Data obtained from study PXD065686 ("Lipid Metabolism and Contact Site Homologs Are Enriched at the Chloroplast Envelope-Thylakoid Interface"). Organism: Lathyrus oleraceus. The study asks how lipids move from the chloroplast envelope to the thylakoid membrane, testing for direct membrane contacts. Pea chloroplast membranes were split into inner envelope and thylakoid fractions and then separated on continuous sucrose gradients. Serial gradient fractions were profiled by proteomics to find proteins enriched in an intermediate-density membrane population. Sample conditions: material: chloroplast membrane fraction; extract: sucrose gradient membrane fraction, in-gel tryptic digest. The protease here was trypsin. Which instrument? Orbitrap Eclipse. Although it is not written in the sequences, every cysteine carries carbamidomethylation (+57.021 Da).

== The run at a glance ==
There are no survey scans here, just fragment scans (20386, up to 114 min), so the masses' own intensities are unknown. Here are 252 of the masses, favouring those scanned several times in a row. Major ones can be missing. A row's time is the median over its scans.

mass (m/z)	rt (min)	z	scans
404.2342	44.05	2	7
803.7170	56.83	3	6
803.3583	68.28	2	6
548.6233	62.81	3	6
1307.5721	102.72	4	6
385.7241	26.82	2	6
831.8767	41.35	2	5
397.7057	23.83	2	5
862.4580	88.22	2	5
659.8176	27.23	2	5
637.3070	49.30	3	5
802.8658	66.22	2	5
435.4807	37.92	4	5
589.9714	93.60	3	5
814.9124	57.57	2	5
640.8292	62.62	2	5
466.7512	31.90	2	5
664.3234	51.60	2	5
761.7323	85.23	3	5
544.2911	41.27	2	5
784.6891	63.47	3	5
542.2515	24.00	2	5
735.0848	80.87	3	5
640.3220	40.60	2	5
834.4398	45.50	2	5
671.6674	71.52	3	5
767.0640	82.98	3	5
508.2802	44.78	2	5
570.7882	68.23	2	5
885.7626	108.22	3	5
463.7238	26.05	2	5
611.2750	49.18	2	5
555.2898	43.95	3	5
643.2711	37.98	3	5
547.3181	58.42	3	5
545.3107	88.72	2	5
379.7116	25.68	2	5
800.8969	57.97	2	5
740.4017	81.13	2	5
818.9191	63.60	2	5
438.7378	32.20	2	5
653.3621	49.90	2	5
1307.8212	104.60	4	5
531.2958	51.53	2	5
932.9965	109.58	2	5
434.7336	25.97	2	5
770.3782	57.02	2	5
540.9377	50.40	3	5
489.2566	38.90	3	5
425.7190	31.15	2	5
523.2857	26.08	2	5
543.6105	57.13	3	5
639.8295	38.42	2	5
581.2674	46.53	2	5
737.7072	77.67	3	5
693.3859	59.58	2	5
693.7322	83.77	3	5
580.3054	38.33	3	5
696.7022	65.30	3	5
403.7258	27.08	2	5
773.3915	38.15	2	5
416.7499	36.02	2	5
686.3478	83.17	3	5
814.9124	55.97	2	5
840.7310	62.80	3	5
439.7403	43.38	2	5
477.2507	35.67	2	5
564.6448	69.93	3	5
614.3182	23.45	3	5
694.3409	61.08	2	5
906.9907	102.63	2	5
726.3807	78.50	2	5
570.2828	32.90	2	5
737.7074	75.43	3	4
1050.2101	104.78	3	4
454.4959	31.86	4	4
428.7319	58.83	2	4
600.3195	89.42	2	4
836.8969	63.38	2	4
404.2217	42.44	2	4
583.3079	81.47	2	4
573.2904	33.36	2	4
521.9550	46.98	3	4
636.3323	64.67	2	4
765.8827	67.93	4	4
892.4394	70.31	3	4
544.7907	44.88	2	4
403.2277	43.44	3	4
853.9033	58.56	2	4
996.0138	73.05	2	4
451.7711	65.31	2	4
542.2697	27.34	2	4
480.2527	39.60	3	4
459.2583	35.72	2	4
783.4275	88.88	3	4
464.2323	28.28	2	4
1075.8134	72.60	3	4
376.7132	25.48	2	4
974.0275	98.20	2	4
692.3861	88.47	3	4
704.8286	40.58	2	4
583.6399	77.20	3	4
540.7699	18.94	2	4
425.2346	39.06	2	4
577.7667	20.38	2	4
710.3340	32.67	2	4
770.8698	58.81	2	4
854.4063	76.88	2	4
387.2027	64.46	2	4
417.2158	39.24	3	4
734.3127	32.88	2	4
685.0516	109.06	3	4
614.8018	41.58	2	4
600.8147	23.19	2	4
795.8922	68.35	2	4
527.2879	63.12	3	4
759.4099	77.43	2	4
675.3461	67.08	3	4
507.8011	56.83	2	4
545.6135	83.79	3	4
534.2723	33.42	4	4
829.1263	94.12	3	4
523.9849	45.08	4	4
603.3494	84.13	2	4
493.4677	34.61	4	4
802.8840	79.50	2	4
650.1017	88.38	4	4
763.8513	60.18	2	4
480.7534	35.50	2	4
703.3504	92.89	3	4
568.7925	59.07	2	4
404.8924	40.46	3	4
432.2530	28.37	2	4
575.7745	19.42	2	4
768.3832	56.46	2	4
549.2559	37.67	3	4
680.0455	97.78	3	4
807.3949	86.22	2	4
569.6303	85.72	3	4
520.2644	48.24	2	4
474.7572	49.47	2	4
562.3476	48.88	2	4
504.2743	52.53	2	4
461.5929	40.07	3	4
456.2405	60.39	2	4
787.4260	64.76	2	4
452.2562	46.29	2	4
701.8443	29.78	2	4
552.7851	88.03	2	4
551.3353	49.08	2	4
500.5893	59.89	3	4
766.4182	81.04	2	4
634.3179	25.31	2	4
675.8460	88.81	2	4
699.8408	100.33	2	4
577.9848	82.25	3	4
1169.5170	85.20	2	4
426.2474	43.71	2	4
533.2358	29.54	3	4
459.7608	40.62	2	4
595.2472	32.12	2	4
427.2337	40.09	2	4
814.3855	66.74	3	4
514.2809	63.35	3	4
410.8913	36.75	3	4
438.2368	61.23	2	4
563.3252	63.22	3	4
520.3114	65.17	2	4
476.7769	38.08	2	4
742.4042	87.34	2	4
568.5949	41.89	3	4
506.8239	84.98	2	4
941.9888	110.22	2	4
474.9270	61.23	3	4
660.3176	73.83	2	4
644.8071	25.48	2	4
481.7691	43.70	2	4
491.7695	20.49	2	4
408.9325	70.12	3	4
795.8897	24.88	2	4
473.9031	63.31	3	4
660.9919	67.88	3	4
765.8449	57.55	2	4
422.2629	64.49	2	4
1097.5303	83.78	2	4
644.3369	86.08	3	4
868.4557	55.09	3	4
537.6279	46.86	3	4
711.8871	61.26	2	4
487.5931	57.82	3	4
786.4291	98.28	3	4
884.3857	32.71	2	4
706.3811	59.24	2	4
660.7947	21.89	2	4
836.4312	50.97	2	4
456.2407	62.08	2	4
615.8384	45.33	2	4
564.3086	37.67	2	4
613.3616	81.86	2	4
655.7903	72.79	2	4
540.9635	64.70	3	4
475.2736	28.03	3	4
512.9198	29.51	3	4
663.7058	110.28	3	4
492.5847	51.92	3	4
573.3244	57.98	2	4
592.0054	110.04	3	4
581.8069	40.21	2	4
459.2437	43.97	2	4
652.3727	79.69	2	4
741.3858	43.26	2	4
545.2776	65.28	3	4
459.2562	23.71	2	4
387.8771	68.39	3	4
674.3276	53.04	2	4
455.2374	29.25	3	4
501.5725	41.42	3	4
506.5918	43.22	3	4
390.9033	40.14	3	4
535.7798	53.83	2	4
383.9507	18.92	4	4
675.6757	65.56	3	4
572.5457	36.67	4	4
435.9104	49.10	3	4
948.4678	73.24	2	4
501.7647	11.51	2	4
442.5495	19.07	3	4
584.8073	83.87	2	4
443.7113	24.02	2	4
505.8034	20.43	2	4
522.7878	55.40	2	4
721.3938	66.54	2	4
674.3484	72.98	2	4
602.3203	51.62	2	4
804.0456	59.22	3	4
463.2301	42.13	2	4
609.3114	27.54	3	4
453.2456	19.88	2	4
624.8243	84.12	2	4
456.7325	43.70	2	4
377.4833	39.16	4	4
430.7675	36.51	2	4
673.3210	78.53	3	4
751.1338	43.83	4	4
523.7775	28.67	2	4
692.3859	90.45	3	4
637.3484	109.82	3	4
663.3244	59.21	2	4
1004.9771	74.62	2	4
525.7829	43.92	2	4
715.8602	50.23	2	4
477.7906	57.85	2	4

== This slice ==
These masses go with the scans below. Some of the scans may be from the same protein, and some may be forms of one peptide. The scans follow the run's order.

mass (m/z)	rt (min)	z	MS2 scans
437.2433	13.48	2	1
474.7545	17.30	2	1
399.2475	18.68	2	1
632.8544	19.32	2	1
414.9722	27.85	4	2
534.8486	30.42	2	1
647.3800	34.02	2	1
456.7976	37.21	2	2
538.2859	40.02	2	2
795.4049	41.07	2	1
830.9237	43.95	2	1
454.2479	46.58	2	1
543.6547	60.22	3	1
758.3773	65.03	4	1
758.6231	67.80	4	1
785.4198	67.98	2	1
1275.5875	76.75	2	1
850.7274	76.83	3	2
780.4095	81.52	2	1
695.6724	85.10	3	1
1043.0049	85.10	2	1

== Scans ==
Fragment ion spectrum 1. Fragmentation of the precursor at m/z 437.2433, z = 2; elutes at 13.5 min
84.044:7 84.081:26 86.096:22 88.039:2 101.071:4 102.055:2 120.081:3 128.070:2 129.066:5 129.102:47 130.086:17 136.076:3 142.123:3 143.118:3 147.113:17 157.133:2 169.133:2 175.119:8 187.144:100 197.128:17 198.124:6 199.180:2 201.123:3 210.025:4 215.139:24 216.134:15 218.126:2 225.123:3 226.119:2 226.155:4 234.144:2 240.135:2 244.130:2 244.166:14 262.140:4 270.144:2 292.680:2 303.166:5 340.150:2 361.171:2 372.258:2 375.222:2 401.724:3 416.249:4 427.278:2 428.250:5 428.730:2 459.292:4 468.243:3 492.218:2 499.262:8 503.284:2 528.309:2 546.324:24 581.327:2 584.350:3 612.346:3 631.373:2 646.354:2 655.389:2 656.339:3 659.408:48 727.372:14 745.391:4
Identified fragments:
147.113: y1 +K
262.140: y2 +D
375.222: y3 +L
646.354: y5 +RD
401.724: y7²⁺ +GV
129.066: b2 +AG
499.262: b5 +VRD
612.346: b6 +L
727.372: b7 +D
129.102: y1-H2O
130.086: y1-NH3
244.130: y2-H2O
101.071: a2
584.350: a6
428.730: precursor-NH3²⁺
84.081: Imm-K-NH3
86.096: Imm-L/I
88.039: Imm-D
Best match: AGVRDLDK, very high
Source protein: NAD(P)-binding domain-containing protein (KIW84_041239, A0A9D4X7J3)
Likely interfering peptide: TIISSKPK (2+, m/z 437.27): b2 215.139, y2 244.166, y3 372.258, y4 459.292, y5 546.324, y6 659.408

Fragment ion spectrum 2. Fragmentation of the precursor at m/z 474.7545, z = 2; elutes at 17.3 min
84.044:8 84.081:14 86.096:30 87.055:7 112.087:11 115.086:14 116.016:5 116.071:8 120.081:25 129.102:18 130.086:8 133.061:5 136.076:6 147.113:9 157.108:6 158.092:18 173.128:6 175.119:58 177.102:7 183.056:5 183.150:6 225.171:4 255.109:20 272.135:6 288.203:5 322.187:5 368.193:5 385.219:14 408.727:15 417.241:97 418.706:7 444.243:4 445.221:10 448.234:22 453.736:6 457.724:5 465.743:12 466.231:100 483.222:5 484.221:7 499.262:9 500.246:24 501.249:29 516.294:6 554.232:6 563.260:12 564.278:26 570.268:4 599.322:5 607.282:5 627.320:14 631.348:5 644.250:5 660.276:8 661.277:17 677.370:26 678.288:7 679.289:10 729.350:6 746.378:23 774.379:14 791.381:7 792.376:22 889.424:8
Identified fragments:
175.119: y1 +R
322.187: y2 +F
677.370: y5 +LNQ
417.241: y6²⁺ +R
272.135: b2 +DR
385.219: b3 +L
499.262: b4 +N
627.320: b5 +Q
157.108: y1-H2O
158.092: y1-NH3
408.727: y6-NH3²⁺
255.109: b2-NH3
368.193: b3-NH3
599.322: a5
84.044: Imm-Q-NH3
86.096: Imm-L/I
87.055: Imm-N
112.087: Imm-R-NH3
120.081: Imm-F
Best match: DRLNQFR, very high
Source protein: Bifunctional nuclease 1 (KIW84_050521, A0A9D5ACI1)
Likely interfering peptide: RLDDCLR (2+, m/z 474.24): y2 288.203, y3 448.234, b4 500.246, y4 563.260, b5 660.276, y5 678.288

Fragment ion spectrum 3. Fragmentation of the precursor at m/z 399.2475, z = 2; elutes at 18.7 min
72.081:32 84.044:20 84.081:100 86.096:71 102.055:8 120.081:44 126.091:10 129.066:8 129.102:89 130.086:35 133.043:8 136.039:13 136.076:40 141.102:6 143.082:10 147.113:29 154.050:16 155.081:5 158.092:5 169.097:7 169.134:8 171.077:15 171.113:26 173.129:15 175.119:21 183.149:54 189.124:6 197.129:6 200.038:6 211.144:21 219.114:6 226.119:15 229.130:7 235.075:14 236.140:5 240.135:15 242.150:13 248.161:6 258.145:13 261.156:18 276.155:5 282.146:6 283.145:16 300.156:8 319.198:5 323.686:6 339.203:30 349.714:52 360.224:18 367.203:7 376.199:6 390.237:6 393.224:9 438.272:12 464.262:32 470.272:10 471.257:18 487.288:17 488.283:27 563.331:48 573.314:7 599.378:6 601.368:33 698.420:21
Identified fragments:
147.113: y1 +K
261.156: y2 +N
360.224: y3 +V
488.283: y4 +Q
601.368: y5 +I
698.420: y6 +P
349.714: y6²⁺
197.129: b2 +VP
438.272: b4 +IQ
129.102: y1-H2O
130.086: y1-NH3
470.272: y4-H2O
471.257: y4-NH3
169.134: a2
339.203: int(PIQ)
72.081: Imm-V
84.044: Imm-Q-NH3
84.081: Imm-K-NH3
86.096: Imm-L/I
Best match: VPIQVNK, very high
Source protein: Bifunctional nuclease 1 (KIW84_050521, A0A9D5ACI1)

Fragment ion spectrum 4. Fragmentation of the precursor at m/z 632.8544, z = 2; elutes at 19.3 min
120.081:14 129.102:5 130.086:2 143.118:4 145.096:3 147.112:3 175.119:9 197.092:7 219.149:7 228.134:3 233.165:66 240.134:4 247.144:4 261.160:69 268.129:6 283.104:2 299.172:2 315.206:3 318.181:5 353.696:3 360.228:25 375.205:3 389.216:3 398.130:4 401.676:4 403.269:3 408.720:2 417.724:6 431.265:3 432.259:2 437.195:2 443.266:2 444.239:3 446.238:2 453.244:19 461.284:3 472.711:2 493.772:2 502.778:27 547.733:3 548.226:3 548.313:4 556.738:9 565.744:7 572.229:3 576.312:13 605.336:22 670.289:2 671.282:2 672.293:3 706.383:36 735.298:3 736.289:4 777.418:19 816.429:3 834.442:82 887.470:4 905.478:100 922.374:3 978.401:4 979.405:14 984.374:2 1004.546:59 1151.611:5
Identified fragments:
175.119: y1 +R
461.284: y4 +TGK
548.313: y5 +S
605.336: y6 +G
706.383: y7 +T
353.696: y7²⁺
777.418: y8 +A
389.216: y8²⁺
834.442: y9 +G
417.724: y9²⁺
453.244: y10²⁺ +A
1004.546: y11 +V
502.778: y11²⁺
1151.611: y12 +F
576.312: y12²⁺
261.160: b2 +IF
360.228: b3 +V
431.265: b4 +A
905.478: b10
816.429: y9-H2O
408.720: y9-H2O²⁺
444.239: y10-H2O²⁺
493.772: y11-H2O²⁺
233.165: a2
403.269: a4
219.149: int(FV-CO)
228.134: int(VAG)
247.144: int(FV)
299.172: int(VAGA)
318.181: int(FVA)
375.205: int(FVAG)
120.081: Imm-F
Best match: IFVAGATGSTGKR, very high
Source protein: NAD(P)-binding domain-containing protein (KIW84_041239, A0A9D4X7J3)

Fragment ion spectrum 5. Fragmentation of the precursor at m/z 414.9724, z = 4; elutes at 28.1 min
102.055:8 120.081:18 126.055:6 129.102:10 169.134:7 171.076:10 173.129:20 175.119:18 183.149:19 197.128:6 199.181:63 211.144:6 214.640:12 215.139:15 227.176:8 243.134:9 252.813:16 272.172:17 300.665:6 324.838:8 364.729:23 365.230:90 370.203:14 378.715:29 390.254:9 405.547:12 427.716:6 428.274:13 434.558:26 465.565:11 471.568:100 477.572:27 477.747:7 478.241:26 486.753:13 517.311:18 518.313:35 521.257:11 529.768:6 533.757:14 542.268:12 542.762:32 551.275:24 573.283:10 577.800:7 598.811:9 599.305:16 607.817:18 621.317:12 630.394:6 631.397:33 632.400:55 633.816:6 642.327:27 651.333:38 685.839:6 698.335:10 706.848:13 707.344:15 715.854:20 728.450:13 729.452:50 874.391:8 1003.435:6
Identified fragments:
175.119: y1 +R
272.172: y2 +P
428.274: y3 +R
214.640: y3²⁺
300.665: y5²⁺ +GD
378.715: y6²⁺ +R
252.813: y6³⁺
486.753: y8²⁺ +TD
324.838: y8³⁺
551.275: y9²⁺ +E
607.817: y10²⁺ +L
405.547: y10³⁺
651.333: y11²⁺ +S
434.558: y11³⁺
715.854: y12²⁺ +E
477.572: y12³⁺
227.176: b2 +LI
370.203: y6-NH3²⁺
427.716: y7-NH3²⁺
477.747: y8-H2O²⁺
478.241: y8-NH3²⁺
542.268: y9-H2O²⁺
542.762: y9-NH3²⁺
598.811: y10-H2O²⁺
599.305: y10-NH3²⁺
642.327: y11-H2O²⁺
706.848: y12-H2O²⁺
707.344: y12-NH3²⁺
199.181: a2
215.139: int(IE-CO)
243.134: int(IE)
102.055: Imm-E
Best match: LIESLETDRGDRPR, very high
Source protein: Peptidyl-prolyl cis-trans isomerase (KIW84_066604, A0A9D5ABT5)

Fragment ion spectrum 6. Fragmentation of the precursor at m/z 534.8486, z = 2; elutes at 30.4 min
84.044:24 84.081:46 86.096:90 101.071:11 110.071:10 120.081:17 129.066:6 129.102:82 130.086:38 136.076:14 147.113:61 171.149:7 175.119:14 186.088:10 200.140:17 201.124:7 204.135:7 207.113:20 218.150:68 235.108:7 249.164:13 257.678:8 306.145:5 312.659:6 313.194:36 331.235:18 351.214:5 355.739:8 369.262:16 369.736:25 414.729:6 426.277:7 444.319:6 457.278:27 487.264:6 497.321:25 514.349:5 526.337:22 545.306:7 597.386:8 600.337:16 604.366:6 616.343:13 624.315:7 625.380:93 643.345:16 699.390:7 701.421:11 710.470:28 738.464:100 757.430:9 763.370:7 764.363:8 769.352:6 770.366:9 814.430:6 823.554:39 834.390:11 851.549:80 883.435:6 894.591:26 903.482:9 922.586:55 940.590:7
Identified fragments:
147.113: y1 +K
218.150: y2 +A
331.235: y3 +L
444.319: y4 +L
369.262: b3 +RIV
497.321: b4 +Q
249.164: b4²⁺
625.380: b5 +Q
313.194: b5²⁺
738.464: b6 +L
369.736: b6²⁺
851.549: b7 +L
426.277: b7²⁺
922.586: b8 +A
129.102: y1-H2O
130.086: y1-NH3
200.140: y2-H2O
201.124: y2-NH3
597.386: a5
710.470: a6
823.554: a7
894.591: a8
526.337: precursor-NH3²⁺
84.044: Imm-Q-NH3
84.081: Imm-K-NH3
86.096: Imm-L/I
101.071: Imm-Q
Best match: RIVQQLLAK, very high
Source protein: NAD(P)-binding domain-containing protein (KIW84_041239, A0A9D4X7J3)

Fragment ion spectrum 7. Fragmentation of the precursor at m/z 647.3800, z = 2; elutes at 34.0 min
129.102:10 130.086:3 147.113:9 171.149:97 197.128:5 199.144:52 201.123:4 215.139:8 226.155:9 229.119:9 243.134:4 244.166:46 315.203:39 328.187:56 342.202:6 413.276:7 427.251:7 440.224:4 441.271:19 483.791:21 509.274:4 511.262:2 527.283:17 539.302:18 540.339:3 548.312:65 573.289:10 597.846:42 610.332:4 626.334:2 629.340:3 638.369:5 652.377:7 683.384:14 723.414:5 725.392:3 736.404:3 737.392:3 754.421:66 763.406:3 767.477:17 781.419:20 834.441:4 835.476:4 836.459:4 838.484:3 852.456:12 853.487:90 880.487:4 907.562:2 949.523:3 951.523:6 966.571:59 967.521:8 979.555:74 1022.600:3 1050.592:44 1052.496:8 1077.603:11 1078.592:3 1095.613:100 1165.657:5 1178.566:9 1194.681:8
Identified fragments:
147.113: y1 +K
244.166: y2 +P
315.203: y3 +A
527.283: y5 +PD
683.384: y6 +R
754.421: y7 +A
853.487: y8 +V
427.251: y8²⁺
966.571: y9 +I
483.791: y9²⁺
1095.613: y10 +E
548.312: y10²⁺
1194.681: y11 +V
597.846: y11²⁺
199.144: b2 +VV
328.187: b3 +E
441.271: b4 +I
540.339: b5 +V
767.477: b7 +AR
979.555: b9 +PD
1050.592: b10 +A
129.102: y1-H2O
130.086: y1-NH3
226.155: y2-H2O
509.274: y5-H2O
736.404: y7-H2O
737.392: y7-NH3
835.476: y8-H2O
836.459: y8-NH3
1077.603: y10-H2O
1078.592: y10-NH3
539.302: y10-H2O²⁺
171.149: a2
413.276: a4
1022.600: a10
638.369: precursor-H2O²⁺
201.123: int(VE-CO)
215.139: int(EI-CO)
229.119: int(VE)
243.134: int(EI)
342.202: int(VEI)
440.224: int(ARPD)
Best match: VVEIVARPDAPK, very high
Source protein: NAD(P)-binding domain-containing protein (KIW84_041239, A0A9D4X7J3)

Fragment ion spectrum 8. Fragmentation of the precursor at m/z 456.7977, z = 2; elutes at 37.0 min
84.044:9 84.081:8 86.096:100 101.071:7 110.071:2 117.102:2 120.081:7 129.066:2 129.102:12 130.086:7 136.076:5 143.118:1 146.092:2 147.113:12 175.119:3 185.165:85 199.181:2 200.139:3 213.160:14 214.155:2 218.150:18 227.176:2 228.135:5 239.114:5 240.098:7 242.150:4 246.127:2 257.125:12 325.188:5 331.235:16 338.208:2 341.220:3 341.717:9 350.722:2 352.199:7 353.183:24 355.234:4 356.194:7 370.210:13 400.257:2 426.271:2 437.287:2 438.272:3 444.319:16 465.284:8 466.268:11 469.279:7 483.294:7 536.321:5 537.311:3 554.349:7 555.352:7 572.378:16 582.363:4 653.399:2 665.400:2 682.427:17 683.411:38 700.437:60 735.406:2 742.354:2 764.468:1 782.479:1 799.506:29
Relative to scan 6, the neutral mass is about 156.10 Da lighter. Recurring here: scan 6's y1, y2, y3 and y4. Moved by the same mass: scan 6's b3 to 213.160 (b2 here), b4 to 341.220 (b3 here), b5 to 469.279 (b4 here), b6 to 582.363 (b5 here).
Identified fragments:
147.113: y1 +K
218.150: y2 +A
331.235: y3 +L
444.319: y4 +L
572.378: y5 +Q
700.437: y6 +Q
350.722: y6²⁺
799.506: y7 +V
400.257: y7²⁺
213.160: b2 +IV
341.220: b3 +Q
469.279: b4 +Q
582.363: b5 +L
129.102: y1-H2O
130.086: y1-NH3
200.139: y2-H2O
555.352: y5-NH3
683.411: y6-NH3
782.479: y7-NH3
185.165: a2
199.181: int(LL-CO)
214.155: int(QL-CO)
227.176: int(LL)
228.135: int(VQ)
242.150: int(QL)
257.125: int(QQ)
355.234: int(QLL)
356.194: int(VQQ)
370.210: int(QQL)
426.271: int(QLLA)
483.294: int(QQLL)
84.044: Imm-Q-NH3
84.081: Imm-K-NH3
86.096: Imm-L/I
101.071: Imm-Q
Best match: IVQQLLAK, very high
Source protein: NAD(P)-binding domain-containing protein (KIW84_041239, A0A9D4X7J3)

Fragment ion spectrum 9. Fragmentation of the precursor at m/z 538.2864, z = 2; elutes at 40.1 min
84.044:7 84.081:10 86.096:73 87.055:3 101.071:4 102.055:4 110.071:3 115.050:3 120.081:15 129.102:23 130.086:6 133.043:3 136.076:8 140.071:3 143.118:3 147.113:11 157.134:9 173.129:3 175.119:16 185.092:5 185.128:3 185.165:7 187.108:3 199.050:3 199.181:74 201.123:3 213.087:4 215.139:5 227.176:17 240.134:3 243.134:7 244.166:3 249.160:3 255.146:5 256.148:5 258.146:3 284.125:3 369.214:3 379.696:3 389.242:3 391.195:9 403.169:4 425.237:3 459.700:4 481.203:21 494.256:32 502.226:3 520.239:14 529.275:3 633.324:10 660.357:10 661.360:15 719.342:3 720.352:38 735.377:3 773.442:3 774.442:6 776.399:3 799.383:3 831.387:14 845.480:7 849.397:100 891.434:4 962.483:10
Identified fragments:
175.119: y1 +R
391.195: y3 +TD
520.239: y4 +E
633.324: y5 +L
720.352: y6 +S
849.397: y7 +E
962.483: y8 +I
227.176: b2 +LI
502.226: y4-H2O
831.387: y7-H2O
425.237: b4-H2O
199.181: a2
173.129: int(SL-CO)
201.123: int(SL)
215.139: int(IE-CO)
243.134: int(IE)
84.044: Imm-E-H2O
86.096: Imm-L/I
102.055: Imm-E
Best match: LIESLETDR, very high
Source protein: Peptidyl-prolyl cis-trans isomerase (KIW84_066604, A0A9D5ABT5)

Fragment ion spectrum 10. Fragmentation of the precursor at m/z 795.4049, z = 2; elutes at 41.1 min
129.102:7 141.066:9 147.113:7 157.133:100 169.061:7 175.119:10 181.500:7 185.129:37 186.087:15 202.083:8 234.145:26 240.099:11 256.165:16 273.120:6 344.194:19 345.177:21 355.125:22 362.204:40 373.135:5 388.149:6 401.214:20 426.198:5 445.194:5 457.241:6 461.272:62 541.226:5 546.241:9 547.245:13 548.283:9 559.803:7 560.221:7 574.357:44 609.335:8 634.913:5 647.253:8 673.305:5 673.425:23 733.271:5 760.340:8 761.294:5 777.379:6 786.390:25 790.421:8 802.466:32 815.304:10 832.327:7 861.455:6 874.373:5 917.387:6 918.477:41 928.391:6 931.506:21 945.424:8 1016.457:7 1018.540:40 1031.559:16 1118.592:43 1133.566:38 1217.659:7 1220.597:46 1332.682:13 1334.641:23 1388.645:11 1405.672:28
Identified fragments:
147.113: y1 +K
234.145: y2 +S
362.204: y3 +Q
461.272: y4 +V
574.357: y5 +I
673.425: y6 +V
802.466: y7 +E
931.506: y8 +E
1018.540: y9 +S
1133.566: y10 +D
1220.597: y11 +S
1334.641: y12 +N
1405.672: y13 +A
185.129: b2 +AI
256.165: b3 +A
457.241: b5 +NS
917.387: b9
1016.457: b10 +V
129.102: y1-H2O
344.194: y3-H2O
345.177: y3-NH3
1388.645: y13-NH3
157.133: a2
186.087: int(AN)
202.083: int(NS)
273.120: int(ANS)
388.149: int(ANSD)
445.194: int(SEEV)
Best match: AIANSDSEEVIVQSK, very high
Source protein: Peptidyl-prolyl cis-trans isomerase (KIW84_066604, A0A9D5ABT5)

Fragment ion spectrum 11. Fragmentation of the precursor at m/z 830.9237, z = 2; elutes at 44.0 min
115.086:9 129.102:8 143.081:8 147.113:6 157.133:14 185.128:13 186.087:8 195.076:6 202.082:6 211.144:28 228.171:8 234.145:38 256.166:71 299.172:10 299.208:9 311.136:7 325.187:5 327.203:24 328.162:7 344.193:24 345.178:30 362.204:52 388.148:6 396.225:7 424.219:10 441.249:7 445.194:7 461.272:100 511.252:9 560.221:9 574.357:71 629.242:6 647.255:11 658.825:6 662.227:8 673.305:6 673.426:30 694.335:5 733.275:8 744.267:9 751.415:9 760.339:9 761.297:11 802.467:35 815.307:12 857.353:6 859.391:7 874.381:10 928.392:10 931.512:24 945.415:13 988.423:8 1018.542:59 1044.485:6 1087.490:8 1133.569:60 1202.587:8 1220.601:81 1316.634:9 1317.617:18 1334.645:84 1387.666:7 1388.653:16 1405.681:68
Relative to scan 10, the neutral mass is about 71.04 Da heavier. Recurring here: that scan's y6, y7, y8, y9, y10, y11, y12 and y13. Moved by the same mass: scan 10's b2 to 256.166 (b3 here), b3 to 327.203 (b4 here), b9 to 988.423 (b10 here), b10 to 1087.490 (b11 here).
Identified fragments:
147.113: y1 +K
234.145: y2 +S
362.204: y3 +Q
461.272: y4 +V
574.357: y5 +I
673.426: y6 +V
802.467: y7 +E
931.512: y8 +E
1018.542: y9 +S
1133.569: y10 +D
1220.601: y11 +S
1334.645: y12 +N
1405.681: y13 +A
143.081: b2 +AA
256.166: b3 +I
327.203: b4 +A
441.249: b5 +N
988.423: b10
1087.490: b11 +V
129.102: y1-H2O
344.193: y3-H2O
345.178: y3-NH3
1202.587: y11-H2O
1316.634: y12-H2O
1317.617: y12-NH3
658.825: y12-H2O²⁺
1387.666: y13-H2O
1388.653: y13-NH3
694.335: y13-H2O²⁺
424.219: b5-NH3
511.252: b6-NH3
115.086: a2
228.171: a3
299.208: a4
157.133: int(AI-CO)
185.128: int(AI)
186.087: int(AN)
202.082: int(NS)
299.172: int(IAN)
388.148: int(ANSD)
445.194: int(SEEV)
Best match: AAIANSDSEEVIVQSK, very high
Source protein: Peptidyl-prolyl cis-trans isomerase (KIW84_066604, A0A9D5ABT5)

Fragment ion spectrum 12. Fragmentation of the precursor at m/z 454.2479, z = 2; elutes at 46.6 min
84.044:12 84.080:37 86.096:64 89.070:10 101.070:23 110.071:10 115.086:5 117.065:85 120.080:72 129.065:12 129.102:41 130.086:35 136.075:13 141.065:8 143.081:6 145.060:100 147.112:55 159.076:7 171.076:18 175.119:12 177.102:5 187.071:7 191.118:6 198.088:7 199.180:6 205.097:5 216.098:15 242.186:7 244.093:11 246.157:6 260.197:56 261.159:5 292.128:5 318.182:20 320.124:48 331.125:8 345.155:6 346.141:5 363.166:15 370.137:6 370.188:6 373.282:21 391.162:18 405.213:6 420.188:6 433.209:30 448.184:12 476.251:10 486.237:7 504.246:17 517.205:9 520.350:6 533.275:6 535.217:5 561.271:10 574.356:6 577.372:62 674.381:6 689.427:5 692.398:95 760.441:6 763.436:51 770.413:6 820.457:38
Identified fragments:
147.112: y1 +K
260.197: y2 +I
373.282: y3 +I
520.350: y4 +F
577.372: y5 +G
692.398: y6 +D
763.436: y7 +A
820.457: y8 +G
145.060: b2 +SG
216.098: b3 +A
331.125: b4 +D
535.217: b6 +GF
129.102: y1-H2O
130.086: y1-NH3
242.186: y2-H2O
198.088: b3-H2O
370.137: b5-H2O
517.205: b6-H2O
117.065: a2
101.070: int(GA-CO)
129.065: int(GA)
159.076: int(AD-CO)
177.102: int(GF-CO)
187.071: int(AD)
205.097: int(GF)
244.093: int(GAD)
261.159: int(FI)
318.182: int(GFI)
320.124: int(DGF)
391.162: int(ADGF)
433.209: int(DGFI)
84.080: Imm-K-NH3
86.096: Imm-L/I
120.080: Imm-F
Best match: SGADGFIIK, very high
Source protein: a variant or close relative of Bifunctional nuclease 1 (KIW84_050521, A0A9D5ACI1)

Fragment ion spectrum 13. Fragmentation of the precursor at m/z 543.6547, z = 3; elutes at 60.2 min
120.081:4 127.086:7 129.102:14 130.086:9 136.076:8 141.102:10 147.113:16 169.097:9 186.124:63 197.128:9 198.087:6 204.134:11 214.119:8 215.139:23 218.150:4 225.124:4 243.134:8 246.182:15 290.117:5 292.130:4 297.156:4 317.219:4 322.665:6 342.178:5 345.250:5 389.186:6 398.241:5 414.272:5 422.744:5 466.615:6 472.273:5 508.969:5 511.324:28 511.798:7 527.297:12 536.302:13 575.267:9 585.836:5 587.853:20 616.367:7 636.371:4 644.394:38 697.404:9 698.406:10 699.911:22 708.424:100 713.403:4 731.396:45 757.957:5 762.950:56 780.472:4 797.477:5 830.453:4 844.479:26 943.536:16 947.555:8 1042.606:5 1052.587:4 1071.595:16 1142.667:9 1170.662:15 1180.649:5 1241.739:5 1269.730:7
Identified fragments:
147.113: y1 +K
246.182: y2 +V
345.250: y3 +V
636.371: y5 +YQ
947.555: y8 +PTL
587.853: y10²⁺ +AR
644.394: y11²⁺ +I
708.424: y12²⁺ +Q
757.957: y13²⁺ +V
214.119: b2 +NV
342.178: b3 +Q
129.102: y1-H2O
130.086: y1-NH3
699.911: y12-NH3²⁺
186.124: a2
136.076: Imm-Y
Best match: NVQIARPTLYQVVK, very high
Source protein: Bifunctional nuclease 1 (KIW84_050521, A0A9D5ACI1)

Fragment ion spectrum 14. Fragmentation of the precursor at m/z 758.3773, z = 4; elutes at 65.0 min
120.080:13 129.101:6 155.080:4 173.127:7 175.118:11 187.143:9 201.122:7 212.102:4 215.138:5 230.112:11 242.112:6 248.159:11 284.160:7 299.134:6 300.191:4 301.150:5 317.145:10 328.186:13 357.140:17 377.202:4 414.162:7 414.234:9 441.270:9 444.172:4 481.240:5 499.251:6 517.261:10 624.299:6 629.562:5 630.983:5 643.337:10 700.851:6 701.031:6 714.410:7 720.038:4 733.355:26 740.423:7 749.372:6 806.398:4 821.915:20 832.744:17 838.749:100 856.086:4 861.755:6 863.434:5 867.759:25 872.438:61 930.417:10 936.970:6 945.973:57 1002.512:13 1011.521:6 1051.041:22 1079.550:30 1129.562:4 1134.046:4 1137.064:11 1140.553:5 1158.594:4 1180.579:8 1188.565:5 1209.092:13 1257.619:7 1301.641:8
Identified fragments:
248.159: y2 +TK
377.202: y3 +E
733.355: y6 +PCV
1129.562: y10
643.337: y11²⁺ +R
700.851: y12²⁺ +D
821.915: y14²⁺ +EL
872.438: y15²⁺ +T
945.973: y16²⁺ +F
630.983: y16³⁺
1002.512: y17²⁺ +L
1051.041: y18²⁺ +P
701.031: y18³⁺
1079.550: y19²⁺ +G
720.038: y19³⁺
1137.064: y20²⁺ +D
1180.579: y21²⁺ +S
1209.092: y22²⁺ +G
806.398: y22³⁺
1257.619: y23²⁺ +P
838.749: y23³⁺
867.759: y24³⁺ +S
201.122: b2 +LS
517.261: b5 +TQS
930.417: b10
1140.553: b12 +PL
129.101: y1-H2O
863.434: y15-H2O²⁺
936.970: y16-H2O²⁺
284.160: b3-H2O
499.251: b5-H2O
173.127: a2
155.080: int(PG)
212.102: int(PN)
230.112: int(TQ)
242.112: int(SPG)
299.134: int(STQ-H2O)
317.145: int(STQ)
357.140: int(PGSD)
414.162: int(PGSDG)
120.080: Imm-F
Best match: LSTQSPGSDGPLFTELDRPNGKPCVETK, very high
Source protein: Bifunctional nuclease 1 (KIW84_050521, A0A9D5ACI1)

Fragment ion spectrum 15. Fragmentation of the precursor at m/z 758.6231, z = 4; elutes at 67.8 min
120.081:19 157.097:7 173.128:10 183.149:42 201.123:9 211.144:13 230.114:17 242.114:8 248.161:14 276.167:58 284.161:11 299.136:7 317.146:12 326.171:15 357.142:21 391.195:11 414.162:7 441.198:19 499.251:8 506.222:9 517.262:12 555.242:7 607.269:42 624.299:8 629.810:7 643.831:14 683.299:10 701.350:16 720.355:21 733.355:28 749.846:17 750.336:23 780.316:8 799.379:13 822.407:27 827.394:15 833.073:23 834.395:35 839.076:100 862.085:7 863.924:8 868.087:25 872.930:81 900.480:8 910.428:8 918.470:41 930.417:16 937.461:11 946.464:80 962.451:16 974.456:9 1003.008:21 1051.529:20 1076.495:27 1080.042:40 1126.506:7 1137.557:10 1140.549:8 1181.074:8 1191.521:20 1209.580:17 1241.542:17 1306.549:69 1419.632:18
Against scan 14, this peptide measures about 0.98 Da heavier. The peaks in common include scan 14's b2, b5, b10, b12, y2 and y6. Shifted by that mass, divided by the ion's charge: scan 14's y11²⁺ to 643.831, y12²⁺ to 701.350, y14²⁺ to 822.407, y15²⁺ to 872.930, y16²⁺ to 946.464.
Identified fragments:
248.161: y2 +TK
733.355: y6
918.470: y8 +GK
643.831: y11²⁺ +RPN(deam)
701.350: y12²⁺ +D
822.407: y14²⁺ +EL
872.930: y15²⁺ +T
946.464: y16²⁺ +F
1003.008: y17²⁺ +L
1051.529: y18²⁺ +P
1080.042: y19²⁺ +G
1137.557: y20²⁺ +D
1181.074: y21²⁺ +S
1209.580: y22²⁺ +G
839.076: y23³⁺ +P
868.087: y24³⁺ +S
201.123: b2 +LS
517.262: b5 +TQS
930.417: b10
1140.549: b12 +PL
962.451: b27³⁺
863.924: y15-H2O²⁺
937.461: y16-H2O²⁺
284.161: b3-H2O
499.251: b5-H2O
173.128: a2
183.149: int(PL-CO)
211.144: int(PL)
230.114: int(TQ)
242.114: int(SPG)
299.136: int(STQ-H2O)
317.146: int(STQ)
357.142: int(PGSD)
414.162: int(PGSDG)
120.081: Imm-F
Best match: LSTQSPGSDGPLFTELDRPN(deam)GKPCVETK, very high
Source protein: Bifunctional nuclease 1 (KIW84_050521, A0A9D5ACI1)

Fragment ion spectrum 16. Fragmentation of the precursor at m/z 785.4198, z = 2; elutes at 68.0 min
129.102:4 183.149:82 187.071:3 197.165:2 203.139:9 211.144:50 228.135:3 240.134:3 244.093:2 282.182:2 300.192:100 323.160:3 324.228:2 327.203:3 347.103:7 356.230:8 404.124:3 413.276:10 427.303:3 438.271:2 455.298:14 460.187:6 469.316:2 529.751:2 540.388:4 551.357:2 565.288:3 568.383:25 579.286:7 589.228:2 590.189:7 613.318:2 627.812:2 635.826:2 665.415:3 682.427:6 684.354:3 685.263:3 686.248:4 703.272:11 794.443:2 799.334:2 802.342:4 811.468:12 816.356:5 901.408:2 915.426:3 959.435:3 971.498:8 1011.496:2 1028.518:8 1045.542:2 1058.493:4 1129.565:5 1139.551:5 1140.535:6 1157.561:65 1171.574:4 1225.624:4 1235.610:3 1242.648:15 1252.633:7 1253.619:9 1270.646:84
Identified fragments:
203.139: y2 +IA
300.192: y3 +P
413.276: y4 +L
356.230: b3 +KQV
455.298: b4 +V
568.383: b5 +I
682.427: b6 +N
811.468: b7 +E
971.498: b8 +C
1028.518: b9 +G
1157.561: b10 +E
579.286: b10²⁺
1270.646: b11 +L
635.826: b11²⁺
684.354: b12²⁺ +P
282.182: y3-H2O
240.134: b2-NH3
438.271: b4-NH3
551.357: b5-NH3
794.443: b7-NH3
1011.496: b9-NH3
1139.551: b10-H2O
1140.535: b10-NH3
1252.633: b11-H2O
1253.619: b11-NH3
427.303: a4
540.388: a5
1129.565: a10
1242.648: a11
183.149: int(LP-CO)
187.071: int(GE)
211.144: int(LP)
228.135: int(QV)
244.093: int(NE)
324.228: int(LPI)
327.203: int(QVV)
347.103: int(ECG)
404.124: int(NEC)
460.187: int(CGEL)
Best match: KQVVINECGELPIA, very high
Source protein: Peptidyl-prolyl cis-trans isomerase (KIW84_066604, A0A9D5ABT5)

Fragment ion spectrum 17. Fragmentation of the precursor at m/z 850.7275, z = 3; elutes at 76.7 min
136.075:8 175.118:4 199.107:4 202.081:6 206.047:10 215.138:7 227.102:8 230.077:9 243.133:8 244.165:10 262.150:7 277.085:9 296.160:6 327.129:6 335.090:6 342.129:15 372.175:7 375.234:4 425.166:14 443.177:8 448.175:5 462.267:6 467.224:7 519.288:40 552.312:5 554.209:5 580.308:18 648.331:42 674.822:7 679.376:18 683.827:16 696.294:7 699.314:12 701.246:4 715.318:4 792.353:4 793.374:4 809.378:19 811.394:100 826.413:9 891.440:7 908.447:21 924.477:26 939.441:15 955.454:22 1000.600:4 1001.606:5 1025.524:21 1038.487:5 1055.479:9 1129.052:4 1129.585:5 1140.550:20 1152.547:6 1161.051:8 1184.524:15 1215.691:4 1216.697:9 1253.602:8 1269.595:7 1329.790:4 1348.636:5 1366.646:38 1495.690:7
Identified fragments:
175.118: y1 +R
262.150: y2 +S
375.234: y3 +I
462.267: y4 +S
519.288: y5 +G
648.331: y6 +E
811.394: y7 +Y
924.477: y8 +L
1025.524: y9 +T
1140.550: y10 +D
1269.595: y11 +E
1366.646: y12 +P
683.827: y12²⁺
1495.690: y13 +E
1161.051: y21²⁺
230.077: b2 +ND
327.129: b3 +P
696.294: b7
809.378: b8 +I
908.447: b9 +V
1055.479: b10 +M(ox)
1184.524: b11 +E
1348.636: y12-H2O
674.822: y12-H2O²⁺
1129.052: y21-CH4SO²⁺
1152.547: y21-NH3²⁺
792.353: b8-NH3
202.081: a2
199.107: int(PT)
215.138: int(TL)
227.102: int(EP)
277.085: int(M(ox)E)
296.160: int(PPT)
342.129: int(PED)
443.177: int(PEDT)
467.224: int(PPTGN)
580.308: int(PPTGNI)
136.075: Imm-Y
Best match: NDPPTGNIVM(ox)EPEDTLYEGSISR, very high
Source protein: NAD(P)-binding domain-containing protein (KIW84_041239, A0A9D4X7J3)

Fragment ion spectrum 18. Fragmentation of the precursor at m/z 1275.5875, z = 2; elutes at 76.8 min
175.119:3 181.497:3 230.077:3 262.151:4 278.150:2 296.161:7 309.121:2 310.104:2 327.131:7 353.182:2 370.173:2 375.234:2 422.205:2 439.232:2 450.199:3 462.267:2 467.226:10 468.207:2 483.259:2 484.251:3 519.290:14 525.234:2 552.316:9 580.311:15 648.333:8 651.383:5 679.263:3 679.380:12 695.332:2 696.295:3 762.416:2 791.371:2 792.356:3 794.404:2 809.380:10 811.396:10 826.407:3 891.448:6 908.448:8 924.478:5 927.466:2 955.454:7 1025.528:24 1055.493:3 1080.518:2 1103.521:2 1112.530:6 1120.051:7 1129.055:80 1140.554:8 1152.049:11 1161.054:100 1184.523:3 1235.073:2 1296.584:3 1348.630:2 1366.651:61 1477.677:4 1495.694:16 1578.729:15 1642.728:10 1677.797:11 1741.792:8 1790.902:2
Same neutral mass as scan 17, at another charge and at about the same time. The peaks in common include scan 17's y6, y7, y8, y9, y10, y12, y13 and y21²⁺.
Identified fragments:
175.119: y1 +R
262.151: y2 +S
375.234: y3 +I
462.267: y4 +S
519.290: y5 +G
648.333: y6 +E
811.396: y7 +Y
924.478: y8 +L
1025.528: y9 +T
1140.554: y10 +D
1366.651: y12 +PE
1495.694: y13 +E
1642.728: y14 +M(ox)
1741.792: y15 +V
1112.530: y20²⁺
1161.054: y21²⁺ +P
230.077: b2 +ND
327.131: b3 +P
525.234: b5 +PT
696.295: b7 +GN
809.380: b8 +I
908.448: b9 +V
1055.493: b10 +M(ox)
1184.523: b11 +E
1348.630: y12-H2O
1477.677: y13-H2O
1578.729: y14-CH4SO
1677.797: y15-CH4SO
1103.521: y20-H2O²⁺
1129.055: y21-CH4SO²⁺
1152.049: y21-H2O²⁺
309.121: b3-H2O
310.104: b3-NH3
679.263: b7-NH3
791.371: b8-H2O
792.356: b8-NH3
278.150: int(PPT-H2O)
296.161: int(PPT)
353.182: int(PPTG)
370.173: int(PTGN)
467.226: int(PPTGN)
483.259: int(PTGNI)
580.311: int(PPTGNI)
Best match: NDPPTGNIVM(ox)EPEDTLYEGSISR, very high
Source protein: NAD(P)-binding domain-containing protein (KIW84_041239, A0A9D4X7J3)

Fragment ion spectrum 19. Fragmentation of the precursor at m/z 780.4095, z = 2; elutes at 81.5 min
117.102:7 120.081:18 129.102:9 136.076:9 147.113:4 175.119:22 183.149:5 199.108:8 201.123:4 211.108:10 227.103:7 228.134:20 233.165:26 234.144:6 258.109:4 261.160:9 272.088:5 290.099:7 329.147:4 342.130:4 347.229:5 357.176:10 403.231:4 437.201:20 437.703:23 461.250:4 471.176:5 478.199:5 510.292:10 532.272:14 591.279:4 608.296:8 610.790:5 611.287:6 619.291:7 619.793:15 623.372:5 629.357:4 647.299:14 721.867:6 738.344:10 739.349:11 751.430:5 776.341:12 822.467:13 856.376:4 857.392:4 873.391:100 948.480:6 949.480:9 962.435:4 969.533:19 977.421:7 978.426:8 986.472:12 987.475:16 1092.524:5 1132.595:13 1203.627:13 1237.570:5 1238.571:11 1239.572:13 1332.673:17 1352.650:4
Identified fragments:
147.113: y1 +K
234.144: y2 +S
347.229: y3 +L
510.292: y4 +Y
623.372: y5 +L
751.430: y6 +Q
822.467: y7 +A
969.533: y8 +F
1132.595: y9 +Y
1203.627: y10 +A
1332.673: y11 +E
228.134: b2 +VQ
357.176: b3 +E
591.279: b5 +AY
738.344: b6 +F
129.102: y1-H2O
403.231: y7-NH3²⁺
721.867: y12-H2O²⁺
211.108: b2-NH3
329.147: int(QEA)
120.081: Imm-F
136.076: Imm-Y
Best match: VQEAYFAQLYLSK, very high
Source protein: Bifunctional nuclease 1 (KIW84_050521, A0A9D5ACI1)
Likely interfering peptide: FLSM(ox)KDPISSDIIPEDELDR (3+, m/z 779.38): y1 175.119, b2 261.160, y4 532.272, y5 647.299, y6 776.341, y7 873.391, b8 948.480, y8 986.472, b11 1237.570

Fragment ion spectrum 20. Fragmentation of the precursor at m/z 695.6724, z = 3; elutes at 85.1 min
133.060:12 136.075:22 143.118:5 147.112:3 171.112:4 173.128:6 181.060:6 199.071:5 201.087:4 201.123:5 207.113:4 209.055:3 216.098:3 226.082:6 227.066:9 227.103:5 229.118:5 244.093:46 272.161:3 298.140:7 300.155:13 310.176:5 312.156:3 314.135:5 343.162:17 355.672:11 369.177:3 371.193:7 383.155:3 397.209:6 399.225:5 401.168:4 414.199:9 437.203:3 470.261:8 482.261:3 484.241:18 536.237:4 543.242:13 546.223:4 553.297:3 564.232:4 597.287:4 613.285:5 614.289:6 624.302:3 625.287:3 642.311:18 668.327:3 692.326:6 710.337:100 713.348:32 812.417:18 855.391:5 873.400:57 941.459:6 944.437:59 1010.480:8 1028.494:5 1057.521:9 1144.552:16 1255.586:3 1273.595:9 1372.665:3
Identified fragments:
147.112: y1 +K
310.176: y2 +Y
397.209: y3 +S
484.241: y4 +S
613.285: y5 +E
710.337: y6 +P
355.672: y6²⁺
873.400: y7 +Y
437.203: y7²⁺
944.437: y8 +A
1057.521: y9 +L
1144.552: y10 +S
1273.595: y11 +E
1372.665: y12 +V
244.093: b2 +DQ
343.162: b3 +V
414.199: b4 +A
543.242: b5 +E
642.311: b6 +V
713.348: b7 +A
812.417: b8 +V
941.459: b9 +E
1028.494: b10 +S
298.140: y5-H2O²⁺
692.326: y6-H2O
855.391: y7-H2O
1255.586: y11-H2O
226.082: b2-H2O
227.066: b2-NH3
624.302: b6-H2O
625.287: b6-NH3
1010.480: b10-H2O
216.098: a2
143.118: int(VA-CO)
171.112: int(VA)
173.128: int(SL-CO)
201.087: int(AE)
201.123: int(SL)
227.103: int(PE)
229.118: int(EV)
272.161: int(SLA)
300.155: int(VAE)
314.135: int(PES)
371.193: int(AEVA)
399.225: int(VAEV)
401.168: int(PESS)
564.232: int(PESSY)
136.075: Imm-Y
Best match: DQVAEVAVESLAYPESSYK, very high
Source protein: NAD(P)-binding domain-containing protein (KIW84_041239, A0A9D4X7J3)

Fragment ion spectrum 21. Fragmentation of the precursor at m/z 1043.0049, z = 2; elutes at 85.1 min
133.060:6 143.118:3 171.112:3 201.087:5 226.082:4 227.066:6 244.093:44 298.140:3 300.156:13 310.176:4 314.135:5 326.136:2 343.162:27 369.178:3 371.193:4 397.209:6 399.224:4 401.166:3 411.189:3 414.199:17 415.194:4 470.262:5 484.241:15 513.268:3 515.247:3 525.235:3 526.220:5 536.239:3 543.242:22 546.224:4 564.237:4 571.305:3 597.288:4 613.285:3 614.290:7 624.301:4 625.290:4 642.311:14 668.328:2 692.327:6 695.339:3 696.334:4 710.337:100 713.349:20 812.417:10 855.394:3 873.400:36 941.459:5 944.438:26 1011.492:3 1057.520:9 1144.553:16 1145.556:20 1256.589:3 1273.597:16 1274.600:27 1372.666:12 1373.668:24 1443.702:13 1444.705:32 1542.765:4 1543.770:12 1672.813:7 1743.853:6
Same neutral mass as scan 20, at another charge and at about the same time. Recurring here: that scan's y5, y6, y7, y8, y9, y10, y11 and y12.
Identified fragments:
310.176: y2 +YK
397.209: y3 +S
484.241: y4 +S
613.285: y5 +E
710.337: y6 +P
873.400: y7 +Y
944.438: y8 +A
1057.520: y9 +L
1144.553: y10 +S
1273.597: y11 +E
1372.666: y12 +V
1443.702: y13 +A
1542.765: y14 +V
244.093: b2 +DQ
343.162: b3 +V
414.199: b4 +A
543.242: b5 +E
642.311: b6 +V
713.349: b7 +A
812.417: b8 +V
941.459: b9 +E
692.327: y6-H2O
855.394: y7-H2O
226.082: b2-H2O
227.066: b2-NH3
326.136: b3-NH3
525.235: b5-H2O
526.220: b5-NH3
624.301: b6-H2O
625.290: b6-NH3
695.339: b7-H2O
515.247: a5
143.118: int(VA-CO)
171.112: int(VA)
201.087: int(AE)
300.156: int(VAE)
314.135: int(PES)
371.193: int(AEVA)
399.224: int(VAEV)
401.166: int(PESS)
1145.556: y10 M+1
Best match: DQVAEVAVESLAYPESSYK, very high
Source protein: NAD(P)-binding domain-containing protein (KIW84_041239, A0A9D4X7J3)

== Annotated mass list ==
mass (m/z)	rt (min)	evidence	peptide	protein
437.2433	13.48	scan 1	AGVRDLDK	NAD(P)-binding domain-containing protein (A0A9D4X7J3)
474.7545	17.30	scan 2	DRLNQFR	Bifunctional nuclease 1 (A0A9D5ACI1)
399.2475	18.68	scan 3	VPIQVNK	Bifunctional nuclease 1 (A0A9D5ACI1)
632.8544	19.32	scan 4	IFVAGATGSTGKR	NAD(P)-binding domain-containing protein (A0A9D4X7J3)
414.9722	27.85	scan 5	LIESLETDRGDRPR	Peptidyl-prolyl cis-trans isomerase (A0A9D5ABT5)
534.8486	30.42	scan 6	RIVQQLLAK	NAD(P)-binding domain-containing protein (A0A9D4X7J3)
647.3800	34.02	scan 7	VVEIVARPDAPK	NAD(P)-binding domain-containing protein (A0A9D4X7J3)
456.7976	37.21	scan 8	IVQQLLAK	NAD(P)-binding domain-containing protein (A0A9D4X7J3)
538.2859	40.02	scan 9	LIESLETDR	Peptidyl-prolyl cis-trans isomerase (A0A9D5ABT5)
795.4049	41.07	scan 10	AIANSDSEEVIVQSK	Peptidyl-prolyl cis-trans isomerase (A0A9D5ABT5)
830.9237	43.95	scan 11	AAIANSDSEEVIVQSK	Peptidyl-prolyl cis-trans isomerase (A0A9D5ABT5)
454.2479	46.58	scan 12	SGADGFIIK	a variant or close relative of Bifunctional nuclease 1 (A0A9D5ACI1)
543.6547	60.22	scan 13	NVQIARPTLYQVVK	Bifunctional nuclease 1 (A0A9D5ACI1)
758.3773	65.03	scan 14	LSTQSPGSDGPLFTELDRPNGKPCVETK	Bifunctional nuclease 1 (A0A9D5ACI1)
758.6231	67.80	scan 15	LSTQSPGSDGPLFTELDRPN(deam)GKPCVETK	Bifunctional nuclease 1 (A0A9D5ACI1)
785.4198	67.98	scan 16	KQVVINECGELPIA	Peptidyl-prolyl cis-trans isomerase (A0A9D5ABT5)
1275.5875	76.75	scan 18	NDPPTGNIVM(ox)EPEDTLYEGSISR	NAD(P)-binding domain-containing protein (A0A9D4X7J3)
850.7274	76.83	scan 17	NDPPTGNIVM(ox)EPEDTLYEGSISR	NAD(P)-binding domain-containing protein (A0A9D4X7J3)
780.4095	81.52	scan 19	VQEAYFAQLYLSK	Bifunctional nuclease 1 (A0A9D5ACI1)
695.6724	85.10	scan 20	DQVAEVAVESLAYPESSYK	NAD(P)-binding domain-containing protein (A0A9D4X7J3)
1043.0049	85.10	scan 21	DQVAEVAVESLAYPESSYK	NAD(P)-binding domain-containing protein (A0A9D4X7J3)

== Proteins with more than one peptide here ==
- Scans 1, 4, 6, 7, 8, 17, 18, 20 and 21: 7 peptides of NAD(P)-binding domain-containing protein (KIW84_041239, A0A9D4X7J3). These scans cover residues 59-79, 85-92 and 225-278 of its 291 residues.
- Scans 2, 3, 12, 13, 14, 15 and 19: 6 peptides of Bifunctional nuclease 1 (KIW84_050521, A0A9D5ACI1) or of its close relatives.
- Scans 5, 9, 10, 11 and 16: 5 peptides of Peptidyl-prolyl cis-trans isomerase (KIW84_066604, A0A9D5ABT5). These scans cover residues 64-79 and 222-249 of its 249 residues.